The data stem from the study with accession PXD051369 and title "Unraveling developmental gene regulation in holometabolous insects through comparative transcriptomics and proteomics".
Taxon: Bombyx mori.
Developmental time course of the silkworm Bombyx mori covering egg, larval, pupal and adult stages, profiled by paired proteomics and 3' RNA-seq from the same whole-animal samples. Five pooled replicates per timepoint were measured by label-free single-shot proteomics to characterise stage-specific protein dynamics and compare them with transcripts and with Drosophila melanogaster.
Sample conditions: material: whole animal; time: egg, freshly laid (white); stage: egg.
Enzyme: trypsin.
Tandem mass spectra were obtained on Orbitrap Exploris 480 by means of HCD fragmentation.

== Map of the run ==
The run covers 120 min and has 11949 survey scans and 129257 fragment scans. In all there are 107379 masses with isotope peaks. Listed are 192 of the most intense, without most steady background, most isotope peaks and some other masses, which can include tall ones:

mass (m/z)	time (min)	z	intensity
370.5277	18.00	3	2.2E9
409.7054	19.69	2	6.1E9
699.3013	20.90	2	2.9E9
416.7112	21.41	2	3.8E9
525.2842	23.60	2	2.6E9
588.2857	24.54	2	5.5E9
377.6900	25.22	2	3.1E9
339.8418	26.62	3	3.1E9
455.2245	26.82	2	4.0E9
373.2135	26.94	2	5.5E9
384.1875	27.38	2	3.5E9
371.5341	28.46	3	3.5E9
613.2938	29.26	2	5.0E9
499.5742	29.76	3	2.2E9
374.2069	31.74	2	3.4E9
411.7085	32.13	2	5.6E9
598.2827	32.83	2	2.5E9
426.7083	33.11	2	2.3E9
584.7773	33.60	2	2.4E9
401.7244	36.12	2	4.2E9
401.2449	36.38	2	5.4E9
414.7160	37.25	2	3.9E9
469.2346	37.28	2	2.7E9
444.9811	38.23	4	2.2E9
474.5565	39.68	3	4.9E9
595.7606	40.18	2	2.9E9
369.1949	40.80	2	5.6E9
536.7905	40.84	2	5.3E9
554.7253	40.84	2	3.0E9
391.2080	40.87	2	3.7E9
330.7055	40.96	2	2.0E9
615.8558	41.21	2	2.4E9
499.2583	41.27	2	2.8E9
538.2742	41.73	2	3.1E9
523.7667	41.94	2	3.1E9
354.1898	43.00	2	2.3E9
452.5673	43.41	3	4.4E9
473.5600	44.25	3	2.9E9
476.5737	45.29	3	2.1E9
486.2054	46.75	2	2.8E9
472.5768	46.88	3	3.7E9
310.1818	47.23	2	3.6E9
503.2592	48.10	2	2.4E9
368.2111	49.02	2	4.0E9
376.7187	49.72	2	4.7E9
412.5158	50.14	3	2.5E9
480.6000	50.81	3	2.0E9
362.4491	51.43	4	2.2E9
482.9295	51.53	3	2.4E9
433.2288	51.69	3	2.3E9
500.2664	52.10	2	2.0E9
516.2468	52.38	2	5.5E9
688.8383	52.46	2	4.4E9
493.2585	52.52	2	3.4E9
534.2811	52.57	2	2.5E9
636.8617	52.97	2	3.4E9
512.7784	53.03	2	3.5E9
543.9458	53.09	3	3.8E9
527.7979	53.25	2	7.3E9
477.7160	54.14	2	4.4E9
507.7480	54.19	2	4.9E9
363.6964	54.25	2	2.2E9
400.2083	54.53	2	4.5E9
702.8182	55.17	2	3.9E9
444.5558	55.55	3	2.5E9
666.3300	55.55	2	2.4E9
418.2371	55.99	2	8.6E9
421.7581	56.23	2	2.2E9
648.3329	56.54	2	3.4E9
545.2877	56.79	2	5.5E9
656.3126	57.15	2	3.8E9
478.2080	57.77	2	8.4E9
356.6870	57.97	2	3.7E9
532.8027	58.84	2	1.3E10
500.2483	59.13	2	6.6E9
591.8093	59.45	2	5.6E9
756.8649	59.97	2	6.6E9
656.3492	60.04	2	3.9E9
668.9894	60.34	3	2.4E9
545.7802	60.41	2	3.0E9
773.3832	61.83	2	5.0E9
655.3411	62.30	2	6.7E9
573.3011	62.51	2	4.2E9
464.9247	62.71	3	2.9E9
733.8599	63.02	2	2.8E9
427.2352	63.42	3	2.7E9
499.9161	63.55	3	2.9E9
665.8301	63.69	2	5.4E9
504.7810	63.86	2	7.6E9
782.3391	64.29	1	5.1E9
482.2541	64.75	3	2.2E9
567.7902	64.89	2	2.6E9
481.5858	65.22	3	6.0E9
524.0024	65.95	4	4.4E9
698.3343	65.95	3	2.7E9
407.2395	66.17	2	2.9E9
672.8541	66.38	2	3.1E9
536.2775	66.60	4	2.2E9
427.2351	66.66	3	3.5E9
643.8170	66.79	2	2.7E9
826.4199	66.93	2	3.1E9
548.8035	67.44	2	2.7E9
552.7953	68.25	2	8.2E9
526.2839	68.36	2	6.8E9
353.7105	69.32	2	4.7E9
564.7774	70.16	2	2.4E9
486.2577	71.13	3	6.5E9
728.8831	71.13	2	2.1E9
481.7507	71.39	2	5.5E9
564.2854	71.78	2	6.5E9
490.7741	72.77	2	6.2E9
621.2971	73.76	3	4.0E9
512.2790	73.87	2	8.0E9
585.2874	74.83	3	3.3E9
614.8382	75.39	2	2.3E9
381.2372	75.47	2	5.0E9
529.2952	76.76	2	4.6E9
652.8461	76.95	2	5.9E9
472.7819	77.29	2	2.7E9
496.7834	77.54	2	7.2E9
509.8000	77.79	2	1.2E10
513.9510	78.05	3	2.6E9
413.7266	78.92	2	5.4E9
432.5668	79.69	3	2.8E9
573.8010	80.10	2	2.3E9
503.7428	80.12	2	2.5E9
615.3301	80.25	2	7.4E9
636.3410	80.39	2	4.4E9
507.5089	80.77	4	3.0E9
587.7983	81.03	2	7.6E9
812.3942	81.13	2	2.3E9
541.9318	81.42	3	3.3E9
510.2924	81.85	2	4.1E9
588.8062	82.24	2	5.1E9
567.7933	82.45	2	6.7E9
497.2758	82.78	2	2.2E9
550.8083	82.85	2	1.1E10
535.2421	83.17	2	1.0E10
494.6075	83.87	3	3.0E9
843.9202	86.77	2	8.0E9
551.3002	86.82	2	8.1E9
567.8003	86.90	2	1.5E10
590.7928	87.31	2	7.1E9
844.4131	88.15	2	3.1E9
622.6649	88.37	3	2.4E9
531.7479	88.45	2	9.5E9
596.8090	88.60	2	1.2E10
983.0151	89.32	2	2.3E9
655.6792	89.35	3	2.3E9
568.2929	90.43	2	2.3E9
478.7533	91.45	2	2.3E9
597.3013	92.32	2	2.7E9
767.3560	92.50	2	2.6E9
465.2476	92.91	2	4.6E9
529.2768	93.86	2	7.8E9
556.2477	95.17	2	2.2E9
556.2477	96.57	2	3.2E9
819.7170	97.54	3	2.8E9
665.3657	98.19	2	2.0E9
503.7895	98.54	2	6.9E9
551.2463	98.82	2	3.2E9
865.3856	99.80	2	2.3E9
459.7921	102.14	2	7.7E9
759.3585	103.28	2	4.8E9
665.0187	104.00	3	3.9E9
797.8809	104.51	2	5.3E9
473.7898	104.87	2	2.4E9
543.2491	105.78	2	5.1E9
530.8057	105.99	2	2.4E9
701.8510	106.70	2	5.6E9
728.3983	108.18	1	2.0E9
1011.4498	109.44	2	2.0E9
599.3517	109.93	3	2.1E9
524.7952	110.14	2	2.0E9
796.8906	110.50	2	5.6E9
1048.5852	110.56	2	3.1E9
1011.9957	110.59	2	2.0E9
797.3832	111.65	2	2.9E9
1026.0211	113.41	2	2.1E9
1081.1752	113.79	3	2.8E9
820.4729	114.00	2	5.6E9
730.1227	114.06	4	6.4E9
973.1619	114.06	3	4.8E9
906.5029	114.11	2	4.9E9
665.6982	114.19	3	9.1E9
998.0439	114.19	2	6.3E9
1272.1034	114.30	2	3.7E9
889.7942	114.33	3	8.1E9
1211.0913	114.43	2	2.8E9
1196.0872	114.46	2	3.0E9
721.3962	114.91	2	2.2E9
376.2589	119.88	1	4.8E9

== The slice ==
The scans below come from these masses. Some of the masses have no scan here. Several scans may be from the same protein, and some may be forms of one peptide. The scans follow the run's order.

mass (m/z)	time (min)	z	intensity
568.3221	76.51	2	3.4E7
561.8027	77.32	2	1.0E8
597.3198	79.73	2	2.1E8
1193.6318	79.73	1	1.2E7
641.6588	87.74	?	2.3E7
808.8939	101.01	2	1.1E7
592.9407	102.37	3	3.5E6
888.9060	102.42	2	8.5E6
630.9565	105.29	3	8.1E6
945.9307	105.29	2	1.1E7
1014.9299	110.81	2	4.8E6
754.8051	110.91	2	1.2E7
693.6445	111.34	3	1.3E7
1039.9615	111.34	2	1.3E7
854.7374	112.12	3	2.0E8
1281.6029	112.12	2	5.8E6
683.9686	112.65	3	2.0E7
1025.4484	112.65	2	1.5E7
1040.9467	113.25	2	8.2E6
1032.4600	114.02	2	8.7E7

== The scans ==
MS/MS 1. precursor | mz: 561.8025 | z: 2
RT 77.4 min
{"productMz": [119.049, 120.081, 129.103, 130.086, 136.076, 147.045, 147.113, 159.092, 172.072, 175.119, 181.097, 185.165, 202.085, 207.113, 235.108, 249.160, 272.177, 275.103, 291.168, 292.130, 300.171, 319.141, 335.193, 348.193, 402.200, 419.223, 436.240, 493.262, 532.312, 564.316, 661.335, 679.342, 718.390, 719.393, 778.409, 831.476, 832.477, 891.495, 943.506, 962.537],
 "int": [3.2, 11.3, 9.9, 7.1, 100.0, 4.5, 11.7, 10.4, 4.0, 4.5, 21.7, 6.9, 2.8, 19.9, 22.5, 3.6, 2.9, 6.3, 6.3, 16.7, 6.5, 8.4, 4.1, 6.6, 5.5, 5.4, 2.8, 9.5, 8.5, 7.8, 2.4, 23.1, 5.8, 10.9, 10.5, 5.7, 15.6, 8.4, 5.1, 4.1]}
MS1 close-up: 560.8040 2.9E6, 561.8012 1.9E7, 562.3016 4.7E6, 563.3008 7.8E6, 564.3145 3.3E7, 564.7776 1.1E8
Putative IDs:
* YQLWLQGSK | 0.99
Source protein: Low molecular mass lipoprotein 3 (LP3, Q00802) (or a close relative)
Assigned peaks:
| m/z | ion |
|---|---|
| 147.113 | y(1) |
| 291.168 | y(3) |
| 419.223 | y(4) |
| 532.312 | y(5) |
| 718.390 | y(6) |
| 831.476 | y(7) |
| 292.130 | b(2) |
| 129.103 | y(1)-H2O |
| 130.086 | y(1)-NH3 |
| 402.200 | y(4)-NH3 |
| 275.103 | b(2)-NH3 |
| 272.177 | LW-CO internal |
| 300.171 | LW internal |
| 136.076 | immonium Y |
| 159.092 | immonium W |

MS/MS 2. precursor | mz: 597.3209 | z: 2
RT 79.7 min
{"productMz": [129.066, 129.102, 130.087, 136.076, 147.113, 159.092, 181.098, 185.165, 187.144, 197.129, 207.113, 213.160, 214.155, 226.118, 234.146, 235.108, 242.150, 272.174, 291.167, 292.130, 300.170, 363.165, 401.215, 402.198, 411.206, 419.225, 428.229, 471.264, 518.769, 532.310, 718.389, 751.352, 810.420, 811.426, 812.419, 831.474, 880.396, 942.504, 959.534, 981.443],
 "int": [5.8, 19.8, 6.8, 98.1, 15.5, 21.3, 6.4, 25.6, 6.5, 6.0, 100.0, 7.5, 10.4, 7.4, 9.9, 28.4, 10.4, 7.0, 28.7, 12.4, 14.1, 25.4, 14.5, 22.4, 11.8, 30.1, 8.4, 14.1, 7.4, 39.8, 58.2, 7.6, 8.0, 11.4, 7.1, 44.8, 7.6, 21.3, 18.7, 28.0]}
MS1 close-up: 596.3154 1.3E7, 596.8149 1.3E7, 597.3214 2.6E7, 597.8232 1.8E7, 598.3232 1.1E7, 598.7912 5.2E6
Compared with scan 1, the neutral mass is about 71.04 Da heavier. The peaks in common include that scan's y(1), y(3), y(4), y(5), y(6) and y(7). Moved by the same mass: that scan's b(2) to 363.165 (b(3) here).
Putative IDs:
* AYQLWLQGSK | 0.99
Source protein: Low molecular mass lipoprotein 3 (LP3, Q00802) (or a close relative)
Assigned peaks:
| m/z | ion |
|---|---|
| 147.113 | y(1) |
| 234.146 | y(2) |
| 291.167 | y(3) |
| 419.225 | y(4) |
| 532.310 | y(5) |
| 718.389 | y(6) |
| 831.474 | y(7) |
| 959.534 | y(8) |
| 235.108 | b(2) |
| 363.165 | b(3) |
| 129.102 | y(1)-H2O |
| 130.087 | y(1)-NH3 |
| 401.215 | y(4)-H2O |
| 402.198 | y(4)-NH3 |
| 942.504 | y(8)-NH3 |
| 471.264 | y(8)-H2O++ |
| 207.113 | a(2) |
| 214.155 | QL-CO internal |
| 242.150 | QL internal |
| 272.174 | LW-CO internal |
| 292.130 | YQ internal |
| 300.170 | LW internal |
| 428.229 | QLW internal |
| 136.076 | immonium Y |
| 159.092 | immonium W |

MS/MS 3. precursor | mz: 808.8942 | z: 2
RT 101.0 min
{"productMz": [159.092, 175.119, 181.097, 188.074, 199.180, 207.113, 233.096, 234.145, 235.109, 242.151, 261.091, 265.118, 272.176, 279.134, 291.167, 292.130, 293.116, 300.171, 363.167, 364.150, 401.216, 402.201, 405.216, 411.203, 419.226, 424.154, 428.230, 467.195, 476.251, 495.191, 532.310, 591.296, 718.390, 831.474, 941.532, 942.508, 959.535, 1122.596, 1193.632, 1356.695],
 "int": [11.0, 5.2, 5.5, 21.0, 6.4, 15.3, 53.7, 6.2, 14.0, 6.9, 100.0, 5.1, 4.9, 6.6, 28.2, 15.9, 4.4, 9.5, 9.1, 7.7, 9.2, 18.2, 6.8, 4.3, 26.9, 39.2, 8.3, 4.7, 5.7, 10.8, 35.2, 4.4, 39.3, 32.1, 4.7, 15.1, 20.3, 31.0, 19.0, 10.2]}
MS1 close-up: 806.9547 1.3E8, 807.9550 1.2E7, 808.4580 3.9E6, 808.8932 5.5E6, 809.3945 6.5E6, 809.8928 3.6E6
Relative to scan 2, this peptide measures about 423.15 Da heavier. Recurring here: scan 2's y(2), y(3), y(4), y(5), y(6), y(7) and y(8).
Putative IDs:
* MEYAYQLWLQGSK | 0.99
Source protein: Low molecular mass lipoprotein 3 (LP3, Q00802) (or a close relative)
Assigned peaks:
| m/z | ion |
|---|---|
| 234.145 | y(2) |
| 291.167 | y(3) |
| 419.226 | y(4) |
| 532.310 | y(5) |
| 718.390 | y(6) |
| 831.474 | y(7) |
| 959.535 | y(8) |
| 1122.596 | y(9) |
| 1193.632 | y(10) |
| 1356.695 | y(11) |
| 261.091 | b(2) |
| 424.154 | b(3) |
| 495.191 | b(4) |
| 401.216 | y(4)-H2O |
| 402.201 | y(4)-NH3 |
| 942.508 | y(8)-NH3 |
| 233.096 | a(2) |
| 467.195 | a(4) |
| 207.113 | YA-CO internal |
| 235.109 | YA internal |
| 242.151 | QL internal |
| 265.118 | EY-CO internal |
| 272.176 | LW-CO internal |
| 292.130 | YQ internal |
| 293.116 | EY internal |
| 300.171 | LW internal |
| 363.167 | AYQ internal |
| 364.150 | EYA internal |
| 405.216 | YQL internal |
| 428.230 | QLW internal |
| 476.251 | AYQL internal |
| 591.296 | YQLW internal |
| 159.092 | immonium W |

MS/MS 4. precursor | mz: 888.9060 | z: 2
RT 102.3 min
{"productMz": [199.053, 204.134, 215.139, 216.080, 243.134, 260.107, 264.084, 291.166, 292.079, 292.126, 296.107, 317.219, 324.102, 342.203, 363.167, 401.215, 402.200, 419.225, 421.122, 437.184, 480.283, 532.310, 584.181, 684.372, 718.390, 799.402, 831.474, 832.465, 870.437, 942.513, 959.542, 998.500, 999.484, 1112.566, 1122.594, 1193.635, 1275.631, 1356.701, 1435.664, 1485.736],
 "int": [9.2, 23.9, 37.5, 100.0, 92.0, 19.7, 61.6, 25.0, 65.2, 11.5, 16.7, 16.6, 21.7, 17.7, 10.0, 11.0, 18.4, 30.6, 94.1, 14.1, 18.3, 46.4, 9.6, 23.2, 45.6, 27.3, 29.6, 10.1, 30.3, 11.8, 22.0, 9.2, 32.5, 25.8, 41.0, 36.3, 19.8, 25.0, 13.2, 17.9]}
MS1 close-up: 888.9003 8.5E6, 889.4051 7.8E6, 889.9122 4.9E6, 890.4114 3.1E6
Compared with scan 3, this peptide measures about 160.02 Da heavier. Shared peaks include scan 3's y(3), y(4), y(5), y(6), y(7), y(9), y(10) and y(11). Moved by the same mass: that scan's b(2) to 421.122 (b(3) here), b(3) to 584.181 (b(4) here).
Putative IDs:
* C(+57.02)MEYAYQLWLQGSK | 0.99
Source protein: Low molecular mass lipoprotein 3 (LP3, Q00802) (or a close relative)
Assigned peaks:
| m/z | ion |
|---|---|
| 291.166 | y(3) |
| 419.225 | y(4) |
| 532.310 | y(5) |
| 718.390 | y(6) |
| 831.474 | y(7) |
| 1122.594 | y(9) |
| 1193.635 | y(10) |
| 1356.701 | y(11) |
| 1485.736 | y(12) |
| 292.079 | b(2) |
| 421.122 | b(3) |
| 584.181 | b(4) |
| 401.215 | y(4)-H2O |
| 402.200 | y(4)-NH3 |
| 942.513 | y(8)-NH3 |
| 264.084 | a(2) |
| 363.167 | AYQ internal |

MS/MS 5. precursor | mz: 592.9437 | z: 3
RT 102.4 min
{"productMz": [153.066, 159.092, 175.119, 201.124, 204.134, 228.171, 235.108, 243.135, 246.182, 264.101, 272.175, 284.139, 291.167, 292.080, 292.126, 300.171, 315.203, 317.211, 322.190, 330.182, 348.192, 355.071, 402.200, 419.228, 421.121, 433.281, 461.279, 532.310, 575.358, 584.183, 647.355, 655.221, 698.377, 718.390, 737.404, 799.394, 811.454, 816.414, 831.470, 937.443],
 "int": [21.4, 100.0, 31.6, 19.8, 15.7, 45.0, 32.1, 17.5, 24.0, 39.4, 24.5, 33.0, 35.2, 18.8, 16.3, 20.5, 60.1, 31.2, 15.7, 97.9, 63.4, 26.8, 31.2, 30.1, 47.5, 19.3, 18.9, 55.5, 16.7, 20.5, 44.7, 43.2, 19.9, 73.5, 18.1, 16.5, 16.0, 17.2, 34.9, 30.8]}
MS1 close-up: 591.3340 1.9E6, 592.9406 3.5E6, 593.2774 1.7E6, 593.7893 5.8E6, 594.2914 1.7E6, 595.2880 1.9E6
The same neutral mass as scan 4, in a different charge state and at about the same time. The peaks in common include that scan's b(2), b(3), b(4), y(3), y(4), y(5), y(6) and y(7).
Putative IDs:
* C(+57.02)MEYAYQLWLQGSK | 0.99
Source protein: Low molecular mass lipoprotein 3 (LP3, Q00802) (or a close relative)
Assigned peaks:
| m/z | ion |
|---|---|
| 291.167 | y(3) |
| 419.228 | y(4) |
| 532.310 | y(5) |
| 718.390 | y(6) |
| 831.470 | y(7) |
| 292.080 | b(2) |
| 421.121 | b(3) |
| 584.183 | b(4) |
| 655.221 | b(5) |
| 402.200 | y(4)-NH3 |
| 159.092 | immonium W |

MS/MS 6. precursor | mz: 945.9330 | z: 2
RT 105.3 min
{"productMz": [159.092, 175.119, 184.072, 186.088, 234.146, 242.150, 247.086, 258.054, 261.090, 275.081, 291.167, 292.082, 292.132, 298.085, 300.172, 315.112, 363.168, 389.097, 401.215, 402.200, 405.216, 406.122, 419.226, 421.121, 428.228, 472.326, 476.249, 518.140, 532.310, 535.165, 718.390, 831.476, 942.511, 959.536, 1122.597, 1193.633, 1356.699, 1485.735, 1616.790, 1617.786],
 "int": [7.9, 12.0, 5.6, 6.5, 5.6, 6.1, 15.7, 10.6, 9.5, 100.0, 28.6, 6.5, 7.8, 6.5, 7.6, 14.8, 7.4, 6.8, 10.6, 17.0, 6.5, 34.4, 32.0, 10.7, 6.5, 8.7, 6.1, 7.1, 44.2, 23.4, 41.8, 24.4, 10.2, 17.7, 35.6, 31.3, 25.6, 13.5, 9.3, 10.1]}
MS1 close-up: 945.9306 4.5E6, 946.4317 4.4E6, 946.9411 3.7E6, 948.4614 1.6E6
Relative to scan 5, the neutral mass is about 114.04 Da heavier. The peaks in common include scan 5's y(3), y(4), y(5), y(6) and y(7). Moved by the same mass: that scan's b(2) to 406.122 (b(3) here), b(3) to 535.165 (b(4) here).
Putative IDs:
* NC(+57.02)MEYAYQLWLQGSK | 0.99
Source protein: Low molecular mass lipoprotein 3 (LP3, Q00802) (or a close relative)
Assigned peaks:
| m/z | ion |
|---|---|
| 234.146 | y(2) |
| 291.167 | y(3) |
| 419.226 | y(4) |
| 532.310 | y(5) |
| 718.390 | y(6) |
| 831.476 | y(7) |
| 959.536 | y(8) |
| 1122.597 | y(9) |
| 1193.633 | y(10) |
| 1356.699 | y(11) |
| 1485.735 | y(12) |
| 1616.790 | y(13) |
| 275.081 | b(2) |
| 406.122 | b(3) |
| 535.165 | b(4) |
| 401.215 | y(4)-H2O |
| 402.200 | y(4)-NH3 |
| 942.511 | y(8)-NH3 |
| 258.054 | b(2)-NH3 |
| 389.097 | b(3)-NH3 |
| 518.140 | b(4)-NH3 |
| 247.086 | a(2) |
| 186.088 | QG internal |
| 242.150 | QL internal |
| 261.090 | ME internal |
| 292.082 | C(+57.02)M internal |
| 292.132 | YQ internal |
| 300.172 | LW internal |
| 363.168 | AYQ internal |
| 405.216 | YQL internal |
| 421.121 | C(+57.02)ME internal |
| 428.228 | QLW internal |
| 476.249 | AYQL internal |
| 159.092 | immonium W |
| 1617.786 | y(13) isotope |

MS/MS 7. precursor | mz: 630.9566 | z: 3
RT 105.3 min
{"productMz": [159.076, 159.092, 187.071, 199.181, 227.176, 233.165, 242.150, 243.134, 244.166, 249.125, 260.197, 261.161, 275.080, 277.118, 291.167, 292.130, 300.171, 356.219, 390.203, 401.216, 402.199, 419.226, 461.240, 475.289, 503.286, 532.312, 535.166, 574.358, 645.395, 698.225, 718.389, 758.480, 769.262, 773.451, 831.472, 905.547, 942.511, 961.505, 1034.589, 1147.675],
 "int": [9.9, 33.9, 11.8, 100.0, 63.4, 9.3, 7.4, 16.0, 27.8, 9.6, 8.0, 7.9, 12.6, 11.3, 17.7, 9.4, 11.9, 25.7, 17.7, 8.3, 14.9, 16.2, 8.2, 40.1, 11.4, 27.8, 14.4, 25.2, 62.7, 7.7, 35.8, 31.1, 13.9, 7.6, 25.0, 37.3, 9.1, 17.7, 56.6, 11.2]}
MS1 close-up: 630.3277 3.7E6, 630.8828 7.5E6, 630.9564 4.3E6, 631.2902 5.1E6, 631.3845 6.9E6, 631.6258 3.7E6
The same neutral mass as scan 6, at another charge and at about the same time. Shared peaks include scan 6's b(2), b(4), y(3), y(4), y(5), y(6) and y(7).
Putative IDs:
* NC(+57.02)MEYAYQLWLQGSK | 0.99
Source protein: Low molecular mass lipoprotein 3 (LP3, Q00802) (or a close relative)
Assigned peaks:
| m/z | ion |
|---|---|
| 291.167 | y(3) |
| 419.226 | y(4) |
| 532.312 | y(5) |
| 718.389 | y(6) |
| 831.472 | y(7) |
| 275.080 | b(2) |
| 535.166 | b(4) |
| 698.225 | b(5) |
| 769.262 | b(6) |
| 401.216 | y(4)-H2O |
| 402.199 | y(4)-NH3 |
| 942.511 | y(8)-NH3 |
| 159.092 | immonium W |

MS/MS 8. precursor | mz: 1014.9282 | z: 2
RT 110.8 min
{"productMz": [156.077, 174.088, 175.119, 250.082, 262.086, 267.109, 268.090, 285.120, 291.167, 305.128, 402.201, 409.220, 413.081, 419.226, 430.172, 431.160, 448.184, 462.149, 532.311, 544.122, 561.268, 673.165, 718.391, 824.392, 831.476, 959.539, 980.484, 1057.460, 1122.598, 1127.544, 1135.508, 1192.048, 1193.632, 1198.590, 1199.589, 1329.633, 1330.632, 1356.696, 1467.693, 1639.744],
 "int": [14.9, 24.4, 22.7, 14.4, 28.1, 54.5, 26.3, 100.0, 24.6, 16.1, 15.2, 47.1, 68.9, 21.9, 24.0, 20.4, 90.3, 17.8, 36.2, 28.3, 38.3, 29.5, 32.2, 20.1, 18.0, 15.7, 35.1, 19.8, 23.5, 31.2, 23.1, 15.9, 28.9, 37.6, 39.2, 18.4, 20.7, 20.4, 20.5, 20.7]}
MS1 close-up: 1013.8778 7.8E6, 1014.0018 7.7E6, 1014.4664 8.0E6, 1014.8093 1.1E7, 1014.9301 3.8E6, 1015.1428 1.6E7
Relative to scan 6, the neutral mass is about 137.99 Da heavier. The peaks in common include that scan's y(4), y(5), y(6), y(7), y(8), y(9), y(10) and y(11). Shifted by that mass: that scan's b(2) to 413.081 (b(3) here), b(3) to 544.122 (b(4) here), b(4) to 673.165 (b(5) here).
Putative IDs:
* M(+15.99)NC(+47.98)MEYAYQLWLQGSK | 0.90
Source protein: Low molecular mass lipoprotein 3 (LP3, Q00802) (or a close relative)
Assigned peaks:
| m/z | ion |
|---|---|
| 291.167 | y(3) |
| 419.226 | y(4) |
| 532.311 | y(5) |
| 718.391 | y(6) |
| 831.476 | y(7) |
| 959.539 | y(8) |
| 1122.598 | y(9) |
| 1193.632 | y(10) |
| 1356.696 | y(11) |
| 262.086 | b(2) |
| 413.081 | b(3) |
| 544.122 | b(4) |
| 673.165 | b(5) |
| 402.201 | y(4)-NH3 |

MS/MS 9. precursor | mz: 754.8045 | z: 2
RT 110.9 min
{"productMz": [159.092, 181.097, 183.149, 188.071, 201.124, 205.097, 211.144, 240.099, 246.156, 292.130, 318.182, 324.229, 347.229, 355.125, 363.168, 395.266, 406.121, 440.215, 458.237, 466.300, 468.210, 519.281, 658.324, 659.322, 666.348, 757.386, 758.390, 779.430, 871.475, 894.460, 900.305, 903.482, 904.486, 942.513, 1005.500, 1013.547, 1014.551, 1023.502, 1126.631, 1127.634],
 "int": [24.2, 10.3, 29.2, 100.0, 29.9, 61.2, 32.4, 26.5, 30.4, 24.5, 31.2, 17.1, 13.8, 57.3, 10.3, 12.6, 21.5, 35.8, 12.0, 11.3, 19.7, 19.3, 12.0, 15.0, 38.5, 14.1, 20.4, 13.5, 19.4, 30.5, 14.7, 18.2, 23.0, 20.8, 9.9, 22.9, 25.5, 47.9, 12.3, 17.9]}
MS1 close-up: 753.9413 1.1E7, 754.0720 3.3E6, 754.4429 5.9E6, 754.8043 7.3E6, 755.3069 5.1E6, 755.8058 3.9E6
Putative IDs:
* MNC(+57.02)MEYAYQLW | 0.85
Source protein: Low molecular mass lipoprotein 3 (LP3, Q00802) (or a close relative)
Assigned peaks:
| m/z | ion |
|---|---|
| 205.097 | y(1) |
| 318.182 | y(2) |
| 406.121 | b(3) |
| 900.305 | b(7) |
| 159.092 | immonium W |

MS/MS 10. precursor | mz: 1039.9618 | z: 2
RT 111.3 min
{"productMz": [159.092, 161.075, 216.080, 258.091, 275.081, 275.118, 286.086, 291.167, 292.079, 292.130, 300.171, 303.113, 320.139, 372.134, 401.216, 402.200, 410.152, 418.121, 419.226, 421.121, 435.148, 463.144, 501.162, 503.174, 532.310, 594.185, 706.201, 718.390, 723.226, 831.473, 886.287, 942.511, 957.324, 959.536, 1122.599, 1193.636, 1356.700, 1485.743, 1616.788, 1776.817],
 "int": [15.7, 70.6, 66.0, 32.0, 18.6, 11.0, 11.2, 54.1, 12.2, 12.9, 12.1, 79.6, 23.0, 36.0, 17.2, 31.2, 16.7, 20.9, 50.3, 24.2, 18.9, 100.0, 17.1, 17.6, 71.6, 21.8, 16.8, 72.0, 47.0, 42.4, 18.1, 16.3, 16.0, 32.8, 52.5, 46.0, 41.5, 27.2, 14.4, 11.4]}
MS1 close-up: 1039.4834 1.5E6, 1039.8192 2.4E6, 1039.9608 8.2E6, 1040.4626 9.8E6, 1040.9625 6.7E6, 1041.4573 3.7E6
Putative IDs:
* (+57.02)-MNC(+57.02)MEYAYQLWLQGSK | 0.35
* M(+57.02)NC(+57.02)MEYAYQLWLQGSK | 0.35
Localization is not certain.
Source protein: Low molecular mass lipoprotein 3 (LP3, Q00802) (or a close relative), if the peptide is right
Assigned peaks for the leading candidate:
| m/z | ion |
|---|---|
| 291.167 | y(3) |
| 419.226 | y(4) |
| 532.310 | y(5) |
| 718.390 | y(6) |
| 831.473 | y(7) |
| 959.536 | y(8) |
| 1122.599 | y(9) |
| 1193.636 | y(10) |
| 1356.700 | y(11) |
| 1485.743 | y(12) |
| 1616.788 | y(13) |
| 1776.817 | y(14) |
| 303.113 | b(2) |
| 463.144 | b(3) |
| 594.185 | b(4) |
| 723.226 | b(5) |
| 886.287 | b(6) |
| 957.324 | b(7) |
| 401.216 | y(4)-H2O |
| 402.200 | y(4)-NH3 |
| 942.511 | y(8)-NH3 |
| 286.086 | b(2)-NH3 |
| 706.201 | b(5)-NH3 |
| 161.075 | a(1) |
| 275.118 | a(2) |
| 435.148 | a(3) |
| 275.081 | NC(+57.02) internal |
| 292.079 | C(+57.02)M internal |
| 292.130 | YQ internal |
| 300.171 | LW internal |
| 421.121 | C(+57.02)ME internal |
| 159.092 | immonium W |

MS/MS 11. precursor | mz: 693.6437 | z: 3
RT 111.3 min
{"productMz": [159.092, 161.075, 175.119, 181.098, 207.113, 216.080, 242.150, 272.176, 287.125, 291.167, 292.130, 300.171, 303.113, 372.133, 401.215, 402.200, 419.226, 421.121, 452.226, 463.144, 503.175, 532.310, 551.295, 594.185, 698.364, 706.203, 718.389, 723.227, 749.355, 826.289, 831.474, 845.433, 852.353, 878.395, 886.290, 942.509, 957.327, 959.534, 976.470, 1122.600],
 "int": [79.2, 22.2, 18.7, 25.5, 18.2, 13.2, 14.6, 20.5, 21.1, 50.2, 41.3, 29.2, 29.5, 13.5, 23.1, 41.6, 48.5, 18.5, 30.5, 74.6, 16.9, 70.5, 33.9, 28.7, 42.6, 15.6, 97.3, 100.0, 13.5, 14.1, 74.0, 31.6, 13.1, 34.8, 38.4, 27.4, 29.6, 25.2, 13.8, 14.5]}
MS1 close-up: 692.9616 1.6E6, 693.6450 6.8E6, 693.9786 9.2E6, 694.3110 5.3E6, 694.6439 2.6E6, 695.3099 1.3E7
Relative to scan 6, this peptide measures about 188.06 Da heavier. Shared peaks include that scan's y(3), y(4), y(5), y(6), y(7), y(8) and y(9). Moved by the same mass: scan 6's b(2) to 463.144 (b(3) here), b(3) to 594.185 (b(4) here), b(4) to 723.227 (b(5) here).
Putative IDs:
* (+57.02)-MNC(+57.02)MEYAYQLWLQGSK | 0.60
* M(+57.02)NC(+57.02)MEYAYQLWLQGSK | 0.15
Localization is not certain.
Source protein: Low molecular mass lipoprotein 3 (LP3, Q00802) (or a close relative), if the peptide is right
Assigned peaks for the leading candidate:
| m/z | ion |
|---|---|
| 291.167 | y(3) |
| 419.226 | y(4) |
| 532.310 | y(5) |
| 718.389 | y(6) |
| 831.474 | y(7) |
| 959.534 | y(8) |
| 1122.600 | y(9) |
| 303.113 | b(2) |
| 463.144 | b(3) |
| 594.185 | b(4) |
| 723.227 | b(5) |
| 886.290 | b(6) |
| 957.327 | b(7) |
| 401.215 | y(4)-H2O |
| 402.200 | y(4)-NH3 |
| 942.509 | y(8)-NH3 |
| 706.203 | b(5)-NH3 |
| 161.075 | a(1) |
| 242.150 | QL internal |
| 272.176 | LW-CO internal |
| 292.130 | YQ internal |
| 300.171 | LW internal |
| 421.121 | C(+57.02)ME internal |
| 159.092 | immonium W |

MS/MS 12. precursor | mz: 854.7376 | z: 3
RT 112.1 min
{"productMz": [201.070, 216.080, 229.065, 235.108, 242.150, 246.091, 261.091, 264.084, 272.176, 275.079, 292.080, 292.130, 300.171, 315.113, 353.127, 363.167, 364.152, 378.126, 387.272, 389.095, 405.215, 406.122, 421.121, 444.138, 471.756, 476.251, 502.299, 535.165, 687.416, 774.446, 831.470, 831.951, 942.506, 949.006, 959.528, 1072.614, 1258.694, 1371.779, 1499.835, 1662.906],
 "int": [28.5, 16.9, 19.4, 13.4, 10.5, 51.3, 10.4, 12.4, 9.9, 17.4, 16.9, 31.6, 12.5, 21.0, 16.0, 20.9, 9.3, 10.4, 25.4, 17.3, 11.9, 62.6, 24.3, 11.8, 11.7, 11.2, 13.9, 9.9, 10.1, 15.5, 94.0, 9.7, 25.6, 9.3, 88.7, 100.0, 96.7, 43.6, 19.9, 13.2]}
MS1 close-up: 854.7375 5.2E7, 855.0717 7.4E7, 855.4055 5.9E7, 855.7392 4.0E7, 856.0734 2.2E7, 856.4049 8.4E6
Compared with scan 9, the neutral mass is about 1053.60 Da heavier. Shared peaks include that scan's b(3). Shifted by that mass: that scan's y(1) to 1258.694 (y(10) here), y(2) to 1371.779 (y(11) here).
Putative IDs:
* MNC(+57.02)MEYAYQLWLQGSK(+57.02)DIVR | 0.90
Source protein: Low molecular mass lipoprotein 3 (LP3, Q00802) (or a close relative)
Assigned peaks:
| m/z | ion |
|---|---|
| 387.272 | y(3) |
| 502.299 | y(4) |
| 687.416 | y(5) |
| 774.446 | y(6) |
| 831.470 | y(7) |
| 959.528 | y(8) |
| 1072.614 | y(9) |
| 1258.694 | y(10) |
| 1371.779 | y(11) |
| 1499.835 | y(12) |
| 1662.906 | y(13) |
| 831.951 | y(13)++ |
| 949.006 | y(15)++ |
| 246.091 | b(2) |
| 406.122 | b(3) |
| 942.506 | y(8)-NH3 |
| 471.756 | y(8)-NH3++ |
| 229.065 | b(2)-NH3 |
| 389.095 | b(3)-NH3 |
| 378.126 | a(3) |
| 235.108 | YA internal |
| 242.150 | QL internal |
| 261.091 | ME internal |
| 264.084 | C(+57.02)M-CO internal |
| 272.176 | LW-CO internal |
| 275.079 | NC(+57.02) internal |
| 292.080 | C(+57.02)M internal |
| 292.130 | YQ internal |
| 300.171 | LW internal |
| 363.167 | AYQ internal |
| 364.152 | EYA internal |
| 405.215 | YQL internal |
| 421.121 | C(+57.02)ME internal |
| 476.251 | AYQL internal |
| 535.165 | NC(+57.02)ME internal |

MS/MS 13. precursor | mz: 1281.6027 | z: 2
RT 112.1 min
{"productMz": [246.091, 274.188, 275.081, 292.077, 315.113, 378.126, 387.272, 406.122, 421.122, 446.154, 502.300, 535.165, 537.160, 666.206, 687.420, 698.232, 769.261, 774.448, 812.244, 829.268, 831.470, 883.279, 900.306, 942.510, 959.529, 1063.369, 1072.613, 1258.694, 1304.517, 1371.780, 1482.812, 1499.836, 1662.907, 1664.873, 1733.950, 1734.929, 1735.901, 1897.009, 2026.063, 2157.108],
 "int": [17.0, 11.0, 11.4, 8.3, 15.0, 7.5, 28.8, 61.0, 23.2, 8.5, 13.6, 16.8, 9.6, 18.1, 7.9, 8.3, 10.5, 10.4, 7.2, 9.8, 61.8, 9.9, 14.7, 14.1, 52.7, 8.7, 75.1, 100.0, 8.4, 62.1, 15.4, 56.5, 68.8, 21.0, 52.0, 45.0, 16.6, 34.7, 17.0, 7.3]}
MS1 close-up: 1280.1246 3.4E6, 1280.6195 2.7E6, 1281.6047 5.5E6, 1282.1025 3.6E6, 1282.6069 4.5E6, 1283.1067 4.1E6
Same neutral mass as scan 12, in a different charge state and at about the same time. Recurring here: that scan's y(6), y(7), y(8), y(9), y(10), y(11), y(12) and y(13).
Putative IDs:
* MNC(+57.02)MEYAYQLWLQGSK(+57.02)DIVR | 0.90
Source protein: Low molecular mass lipoprotein 3 (LP3, Q00802) (or a close relative)
Assigned peaks:
| m/z | ion |
|---|---|
| 274.188 | y(2) |
| 387.272 | y(3) |
| 502.300 | y(4) |
| 687.420 | y(5) |
| 774.448 | y(6) |
| 831.470 | y(7) |
| 959.529 | y(8) |
| 1072.613 | y(9) |
| 1258.694 | y(10) |
| 1371.780 | y(11) |
| 1499.836 | y(12) |
| 1662.907 | y(13) |
| 1733.950 | y(14) |
| 1897.009 | y(15) |
| 246.091 | b(2) |
| 406.122 | b(3) |
| 537.160 | b(4) |
| 666.206 | b(5) |
| 829.268 | b(6) |
| 900.306 | b(7) |
| 1063.369 | b(8) |
| 1304.517 | b(10) |
| 942.510 | y(8)-NH3 |
| 1482.812 | y(12)-NH3 |
| 812.244 | b(6)-NH3 |
| 883.279 | b(7)-NH3 |
| 378.126 | a(3) |
| 275.081 | NC(+57.02) internal |
| 292.077 | C(+57.02)M internal |
| 421.122 | C(+57.02)ME internal |
| 535.165 | NC(+57.02)ME internal |

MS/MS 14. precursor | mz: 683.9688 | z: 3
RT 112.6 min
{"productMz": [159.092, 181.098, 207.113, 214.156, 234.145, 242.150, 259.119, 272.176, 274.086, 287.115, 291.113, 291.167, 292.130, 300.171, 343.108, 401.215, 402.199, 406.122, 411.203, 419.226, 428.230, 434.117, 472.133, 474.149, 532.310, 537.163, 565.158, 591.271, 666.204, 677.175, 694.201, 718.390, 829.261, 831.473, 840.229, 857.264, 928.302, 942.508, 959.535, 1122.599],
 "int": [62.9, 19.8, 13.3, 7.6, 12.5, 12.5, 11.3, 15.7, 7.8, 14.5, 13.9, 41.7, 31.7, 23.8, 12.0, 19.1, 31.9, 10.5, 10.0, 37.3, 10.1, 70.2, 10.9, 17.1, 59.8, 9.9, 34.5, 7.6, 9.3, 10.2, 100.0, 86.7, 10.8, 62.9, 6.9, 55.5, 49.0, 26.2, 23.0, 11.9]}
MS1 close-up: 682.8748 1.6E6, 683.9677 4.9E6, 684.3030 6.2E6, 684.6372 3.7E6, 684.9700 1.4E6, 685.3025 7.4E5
Relative to scan 6, this peptide measures about 159.03 Da heavier. Shared peaks include scan 6's y(2), y(3), y(4), y(5), y(6), y(7), y(8) and y(9). Moved by the same mass: that scan's b(2) to 434.117 (b(3) here), b(3) to 565.158 (b(4) here), b(4) to 694.201 (b(5) here).
Putative IDs:
* (+27.99)-MNC(+57.02)MEYAYQLWLQGSK | 0.90
Source protein: Low molecular mass lipoprotein 3 (LP3, Q00802) (or a close relative)
Assigned peaks:
| m/z | ion |
|---|---|
| 234.145 | y(2) |
| 291.167 | y(3) |
| 419.226 | y(4) |
| 532.310 | y(5) |
| 718.390 | y(6) |
| 831.473 | y(7) |
| 959.535 | y(8) |
| 1122.599 | y(9) |
| 274.086 | b(2) |
| 434.117 | b(3) |
| 565.158 | b(4) |
| 694.201 | b(5) |
| 857.264 | b(6) |
| 928.302 | b(7) |
| 401.215 | y(4)-H2O |
| 402.199 | y(4)-NH3 |
| 942.508 | y(8)-NH3 |
| 677.175 | b(5)-NH3 |
| 406.122 | a(3) |
| 537.163 | a(4) |
| 666.204 | a(5) |
| 214.156 | QL-CO internal |
| 242.150 | QL internal |
| 272.176 | LW-CO internal |
| 292.130 | YQ internal |
| 300.171 | LW internal |
| 428.230 | QLW internal |
| 159.092 | immonium W |

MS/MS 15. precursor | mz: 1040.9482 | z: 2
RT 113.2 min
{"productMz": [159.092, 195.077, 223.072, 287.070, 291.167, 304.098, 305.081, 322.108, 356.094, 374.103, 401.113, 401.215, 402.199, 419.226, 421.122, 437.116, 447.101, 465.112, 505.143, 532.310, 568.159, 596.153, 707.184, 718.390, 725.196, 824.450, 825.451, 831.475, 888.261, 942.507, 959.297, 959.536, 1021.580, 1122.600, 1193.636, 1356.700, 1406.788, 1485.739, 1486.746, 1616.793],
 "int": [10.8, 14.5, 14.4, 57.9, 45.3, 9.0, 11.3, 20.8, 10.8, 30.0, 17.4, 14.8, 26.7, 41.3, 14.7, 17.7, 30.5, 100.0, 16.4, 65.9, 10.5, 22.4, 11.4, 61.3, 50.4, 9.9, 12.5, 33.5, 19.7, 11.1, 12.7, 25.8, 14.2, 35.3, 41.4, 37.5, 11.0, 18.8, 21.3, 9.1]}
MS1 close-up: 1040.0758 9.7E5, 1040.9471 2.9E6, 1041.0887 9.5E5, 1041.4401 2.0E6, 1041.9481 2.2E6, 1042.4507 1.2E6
Against scan 8, this peptide measures about 52.04 Da heavier. The peaks in common include that scan's y(4), y(5), y(6), y(7), y(8), y(9), y(10) and y(11).
Putative IDs:
* (+43.01)-M(+15.99)NC(+57.02)MEYAYQLWLQGSK | 0.65
* (+43.01)-MNC(+57.02)M(+15.99)EYAYQLWLQGSK | 0.20
Localization is not certain.
Source protein: Low molecular mass lipoprotein 3 (LP3, Q00802) (or a close relative)
Assigned peaks for the leading candidate:
| m/z | ion |
|---|---|
| 291.167 | y(3) |
| 419.226 | y(4) |
| 532.310 | y(5) |
| 718.390 | y(6) |
| 831.475 | y(7) |
| 959.536 | y(8) |
| 1122.600 | y(9) |
| 1193.636 | y(10) |
| 1356.700 | y(11) |
| 1485.739 | y(12) |
| 1616.793 | y(13) |
| 888.261 | b(6) |
| 401.215 | y(4)-H2O |
| 402.199 | y(4)-NH3 |
| 942.507 | y(8)-NH3 |
| 421.122 | C(+57.02)ME internal |
| 159.092 | immonium W |
| 1486.746 | y(12) isotope |

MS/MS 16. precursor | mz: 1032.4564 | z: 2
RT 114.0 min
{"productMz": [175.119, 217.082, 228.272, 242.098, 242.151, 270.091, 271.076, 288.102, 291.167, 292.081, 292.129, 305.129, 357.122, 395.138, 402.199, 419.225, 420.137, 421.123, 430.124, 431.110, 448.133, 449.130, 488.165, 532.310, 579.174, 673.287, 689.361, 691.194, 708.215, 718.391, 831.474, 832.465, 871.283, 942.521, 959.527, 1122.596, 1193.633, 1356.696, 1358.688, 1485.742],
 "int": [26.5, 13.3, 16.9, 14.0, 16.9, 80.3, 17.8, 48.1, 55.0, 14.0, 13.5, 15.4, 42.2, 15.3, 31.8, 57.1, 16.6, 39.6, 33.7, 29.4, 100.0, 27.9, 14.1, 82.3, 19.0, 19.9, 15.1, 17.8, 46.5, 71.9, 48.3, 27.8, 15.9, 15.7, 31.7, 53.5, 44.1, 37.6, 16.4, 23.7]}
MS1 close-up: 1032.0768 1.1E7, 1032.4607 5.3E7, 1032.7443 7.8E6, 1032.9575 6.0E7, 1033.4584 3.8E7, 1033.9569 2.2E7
Compared with scan 8, the neutral mass is about 35.06 Da heavier. Recurring here: scan 8's y(4), y(5), y(6), y(7), y(8), y(9), y(10) and y(11). Moved by the same mass: scan 8's b(3) to 448.133, b(4) to 579.174, b(5) to 708.215.
Putative IDs:
* (+26.02)-M(+15.99)NC(+57.02)MEYAYQLWLQGSK | 0.65
Source protein: Low molecular mass lipoprotein 3 (LP3, Q00802) (or a close relative), if the peptide is right
Assigned peaks:
| m/z | ion |
|---|---|
| 291.167 | y(3) |
| 419.225 | y(4) |
| 532.310 | y(5) |
| 718.391 | y(6) |
| 831.474 | y(7) |
| 959.527 | y(8) |
| 1122.596 | y(9) |
| 1193.633 | y(10) |
| 1356.696 | y(11) |
| 1485.742 | y(12) |
| 288.102 | b(2) |
| 448.133 | b(3) |
| 579.174 | b(4) |
| 708.215 | b(5) |
| 871.283 | b(6) |
| 402.199 | y(4)-NH3 |
| 270.091 | b(2)-H2O |
| 271.076 | b(2)-NH3 |
| 430.124 | b(3)-H2O |
| 431.110 | b(3)-NH3 |
| 691.194 | b(5)-NH3 |
| 420.137 | a(3) |
| 242.151 | QL internal |
| 292.081 | C(+57.02)M internal |
| 292.129 | YQ internal |
| 421.123 | C(+57.02)ME internal |

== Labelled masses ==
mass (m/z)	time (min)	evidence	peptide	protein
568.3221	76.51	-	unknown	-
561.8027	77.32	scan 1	YQLWLQGSK	LP3 (or a close relative)
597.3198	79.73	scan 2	AYQLWLQGSK	LP3 (or a close relative)
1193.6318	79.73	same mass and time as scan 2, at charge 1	AYQLWLQGSK	LP3 (or a close relative)
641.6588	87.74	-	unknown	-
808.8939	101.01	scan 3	MEYAYQLWLQGSK	LP3 (or a close relative)
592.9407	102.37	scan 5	C(+57.02)MEYAYQLWLQGSK	LP3 (or a close relative)
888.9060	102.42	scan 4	C(+57.02)MEYAYQLWLQGSK	LP3 (or a close relative)
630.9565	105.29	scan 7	NC(+57.02)MEYAYQLWLQGSK	LP3 (or a close relative)
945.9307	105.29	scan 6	NC(+57.02)MEYAYQLWLQGSK	LP3 (or a close relative)
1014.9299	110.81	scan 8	M(+15.99)NC(+47.98)MEYAYQLWLQGSK	LP3 (or a close relative)
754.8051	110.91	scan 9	MNC(+57.02)MEYAYQLW	LP3 (or a close relative)
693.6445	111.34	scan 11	(+57.02)-MNC(+57.02)MEYAYQLWLQGSK (uncertain)	LP3 (or a close relative), if the peptide is right
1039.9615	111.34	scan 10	(+57.02)-MNC(+57.02)MEYAYQLWLQGSK (only a guess)	LP3 (or a close relative), if the peptide is right
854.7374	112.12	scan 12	MNC(+57.02)MEYAYQLWLQGSK(+57.02)DIVR	LP3 (or a close relative)
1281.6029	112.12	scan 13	MNC(+57.02)MEYAYQLWLQGSK(+57.02)DIVR	LP3 (or a close relative)
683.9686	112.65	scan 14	(+27.99)-MNC(+57.02)MEYAYQLWLQGSK	LP3 (or a close relative)
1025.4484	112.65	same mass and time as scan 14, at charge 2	(+27.99)-MNC(+57.02)MEYAYQLWLQGSK	LP3 (or a close relative)
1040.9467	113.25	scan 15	(+43.01)-M(+15.99)NC(+57.02)MEYAYQLWLQGSK (site uncertain)	LP3 (or a close relative)
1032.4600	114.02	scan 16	(+26.02)-M(+15.99)NC(+57.02)MEYAYQLWLQGSK (uncertain)	LP3 (or a close relative), if the peptide is right

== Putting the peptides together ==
- Scans 1, 2, 3, 4, 5, 6, 7, 8, 9, 12, 13, 14 and 15: 8 peptides of Low molecular mass lipoprotein 3 (LP3, Q00802). These scans cover residues 72-91 of its 256 residues. Each could also come from a close relative. Scans 10, 11 and 16 may belong here too.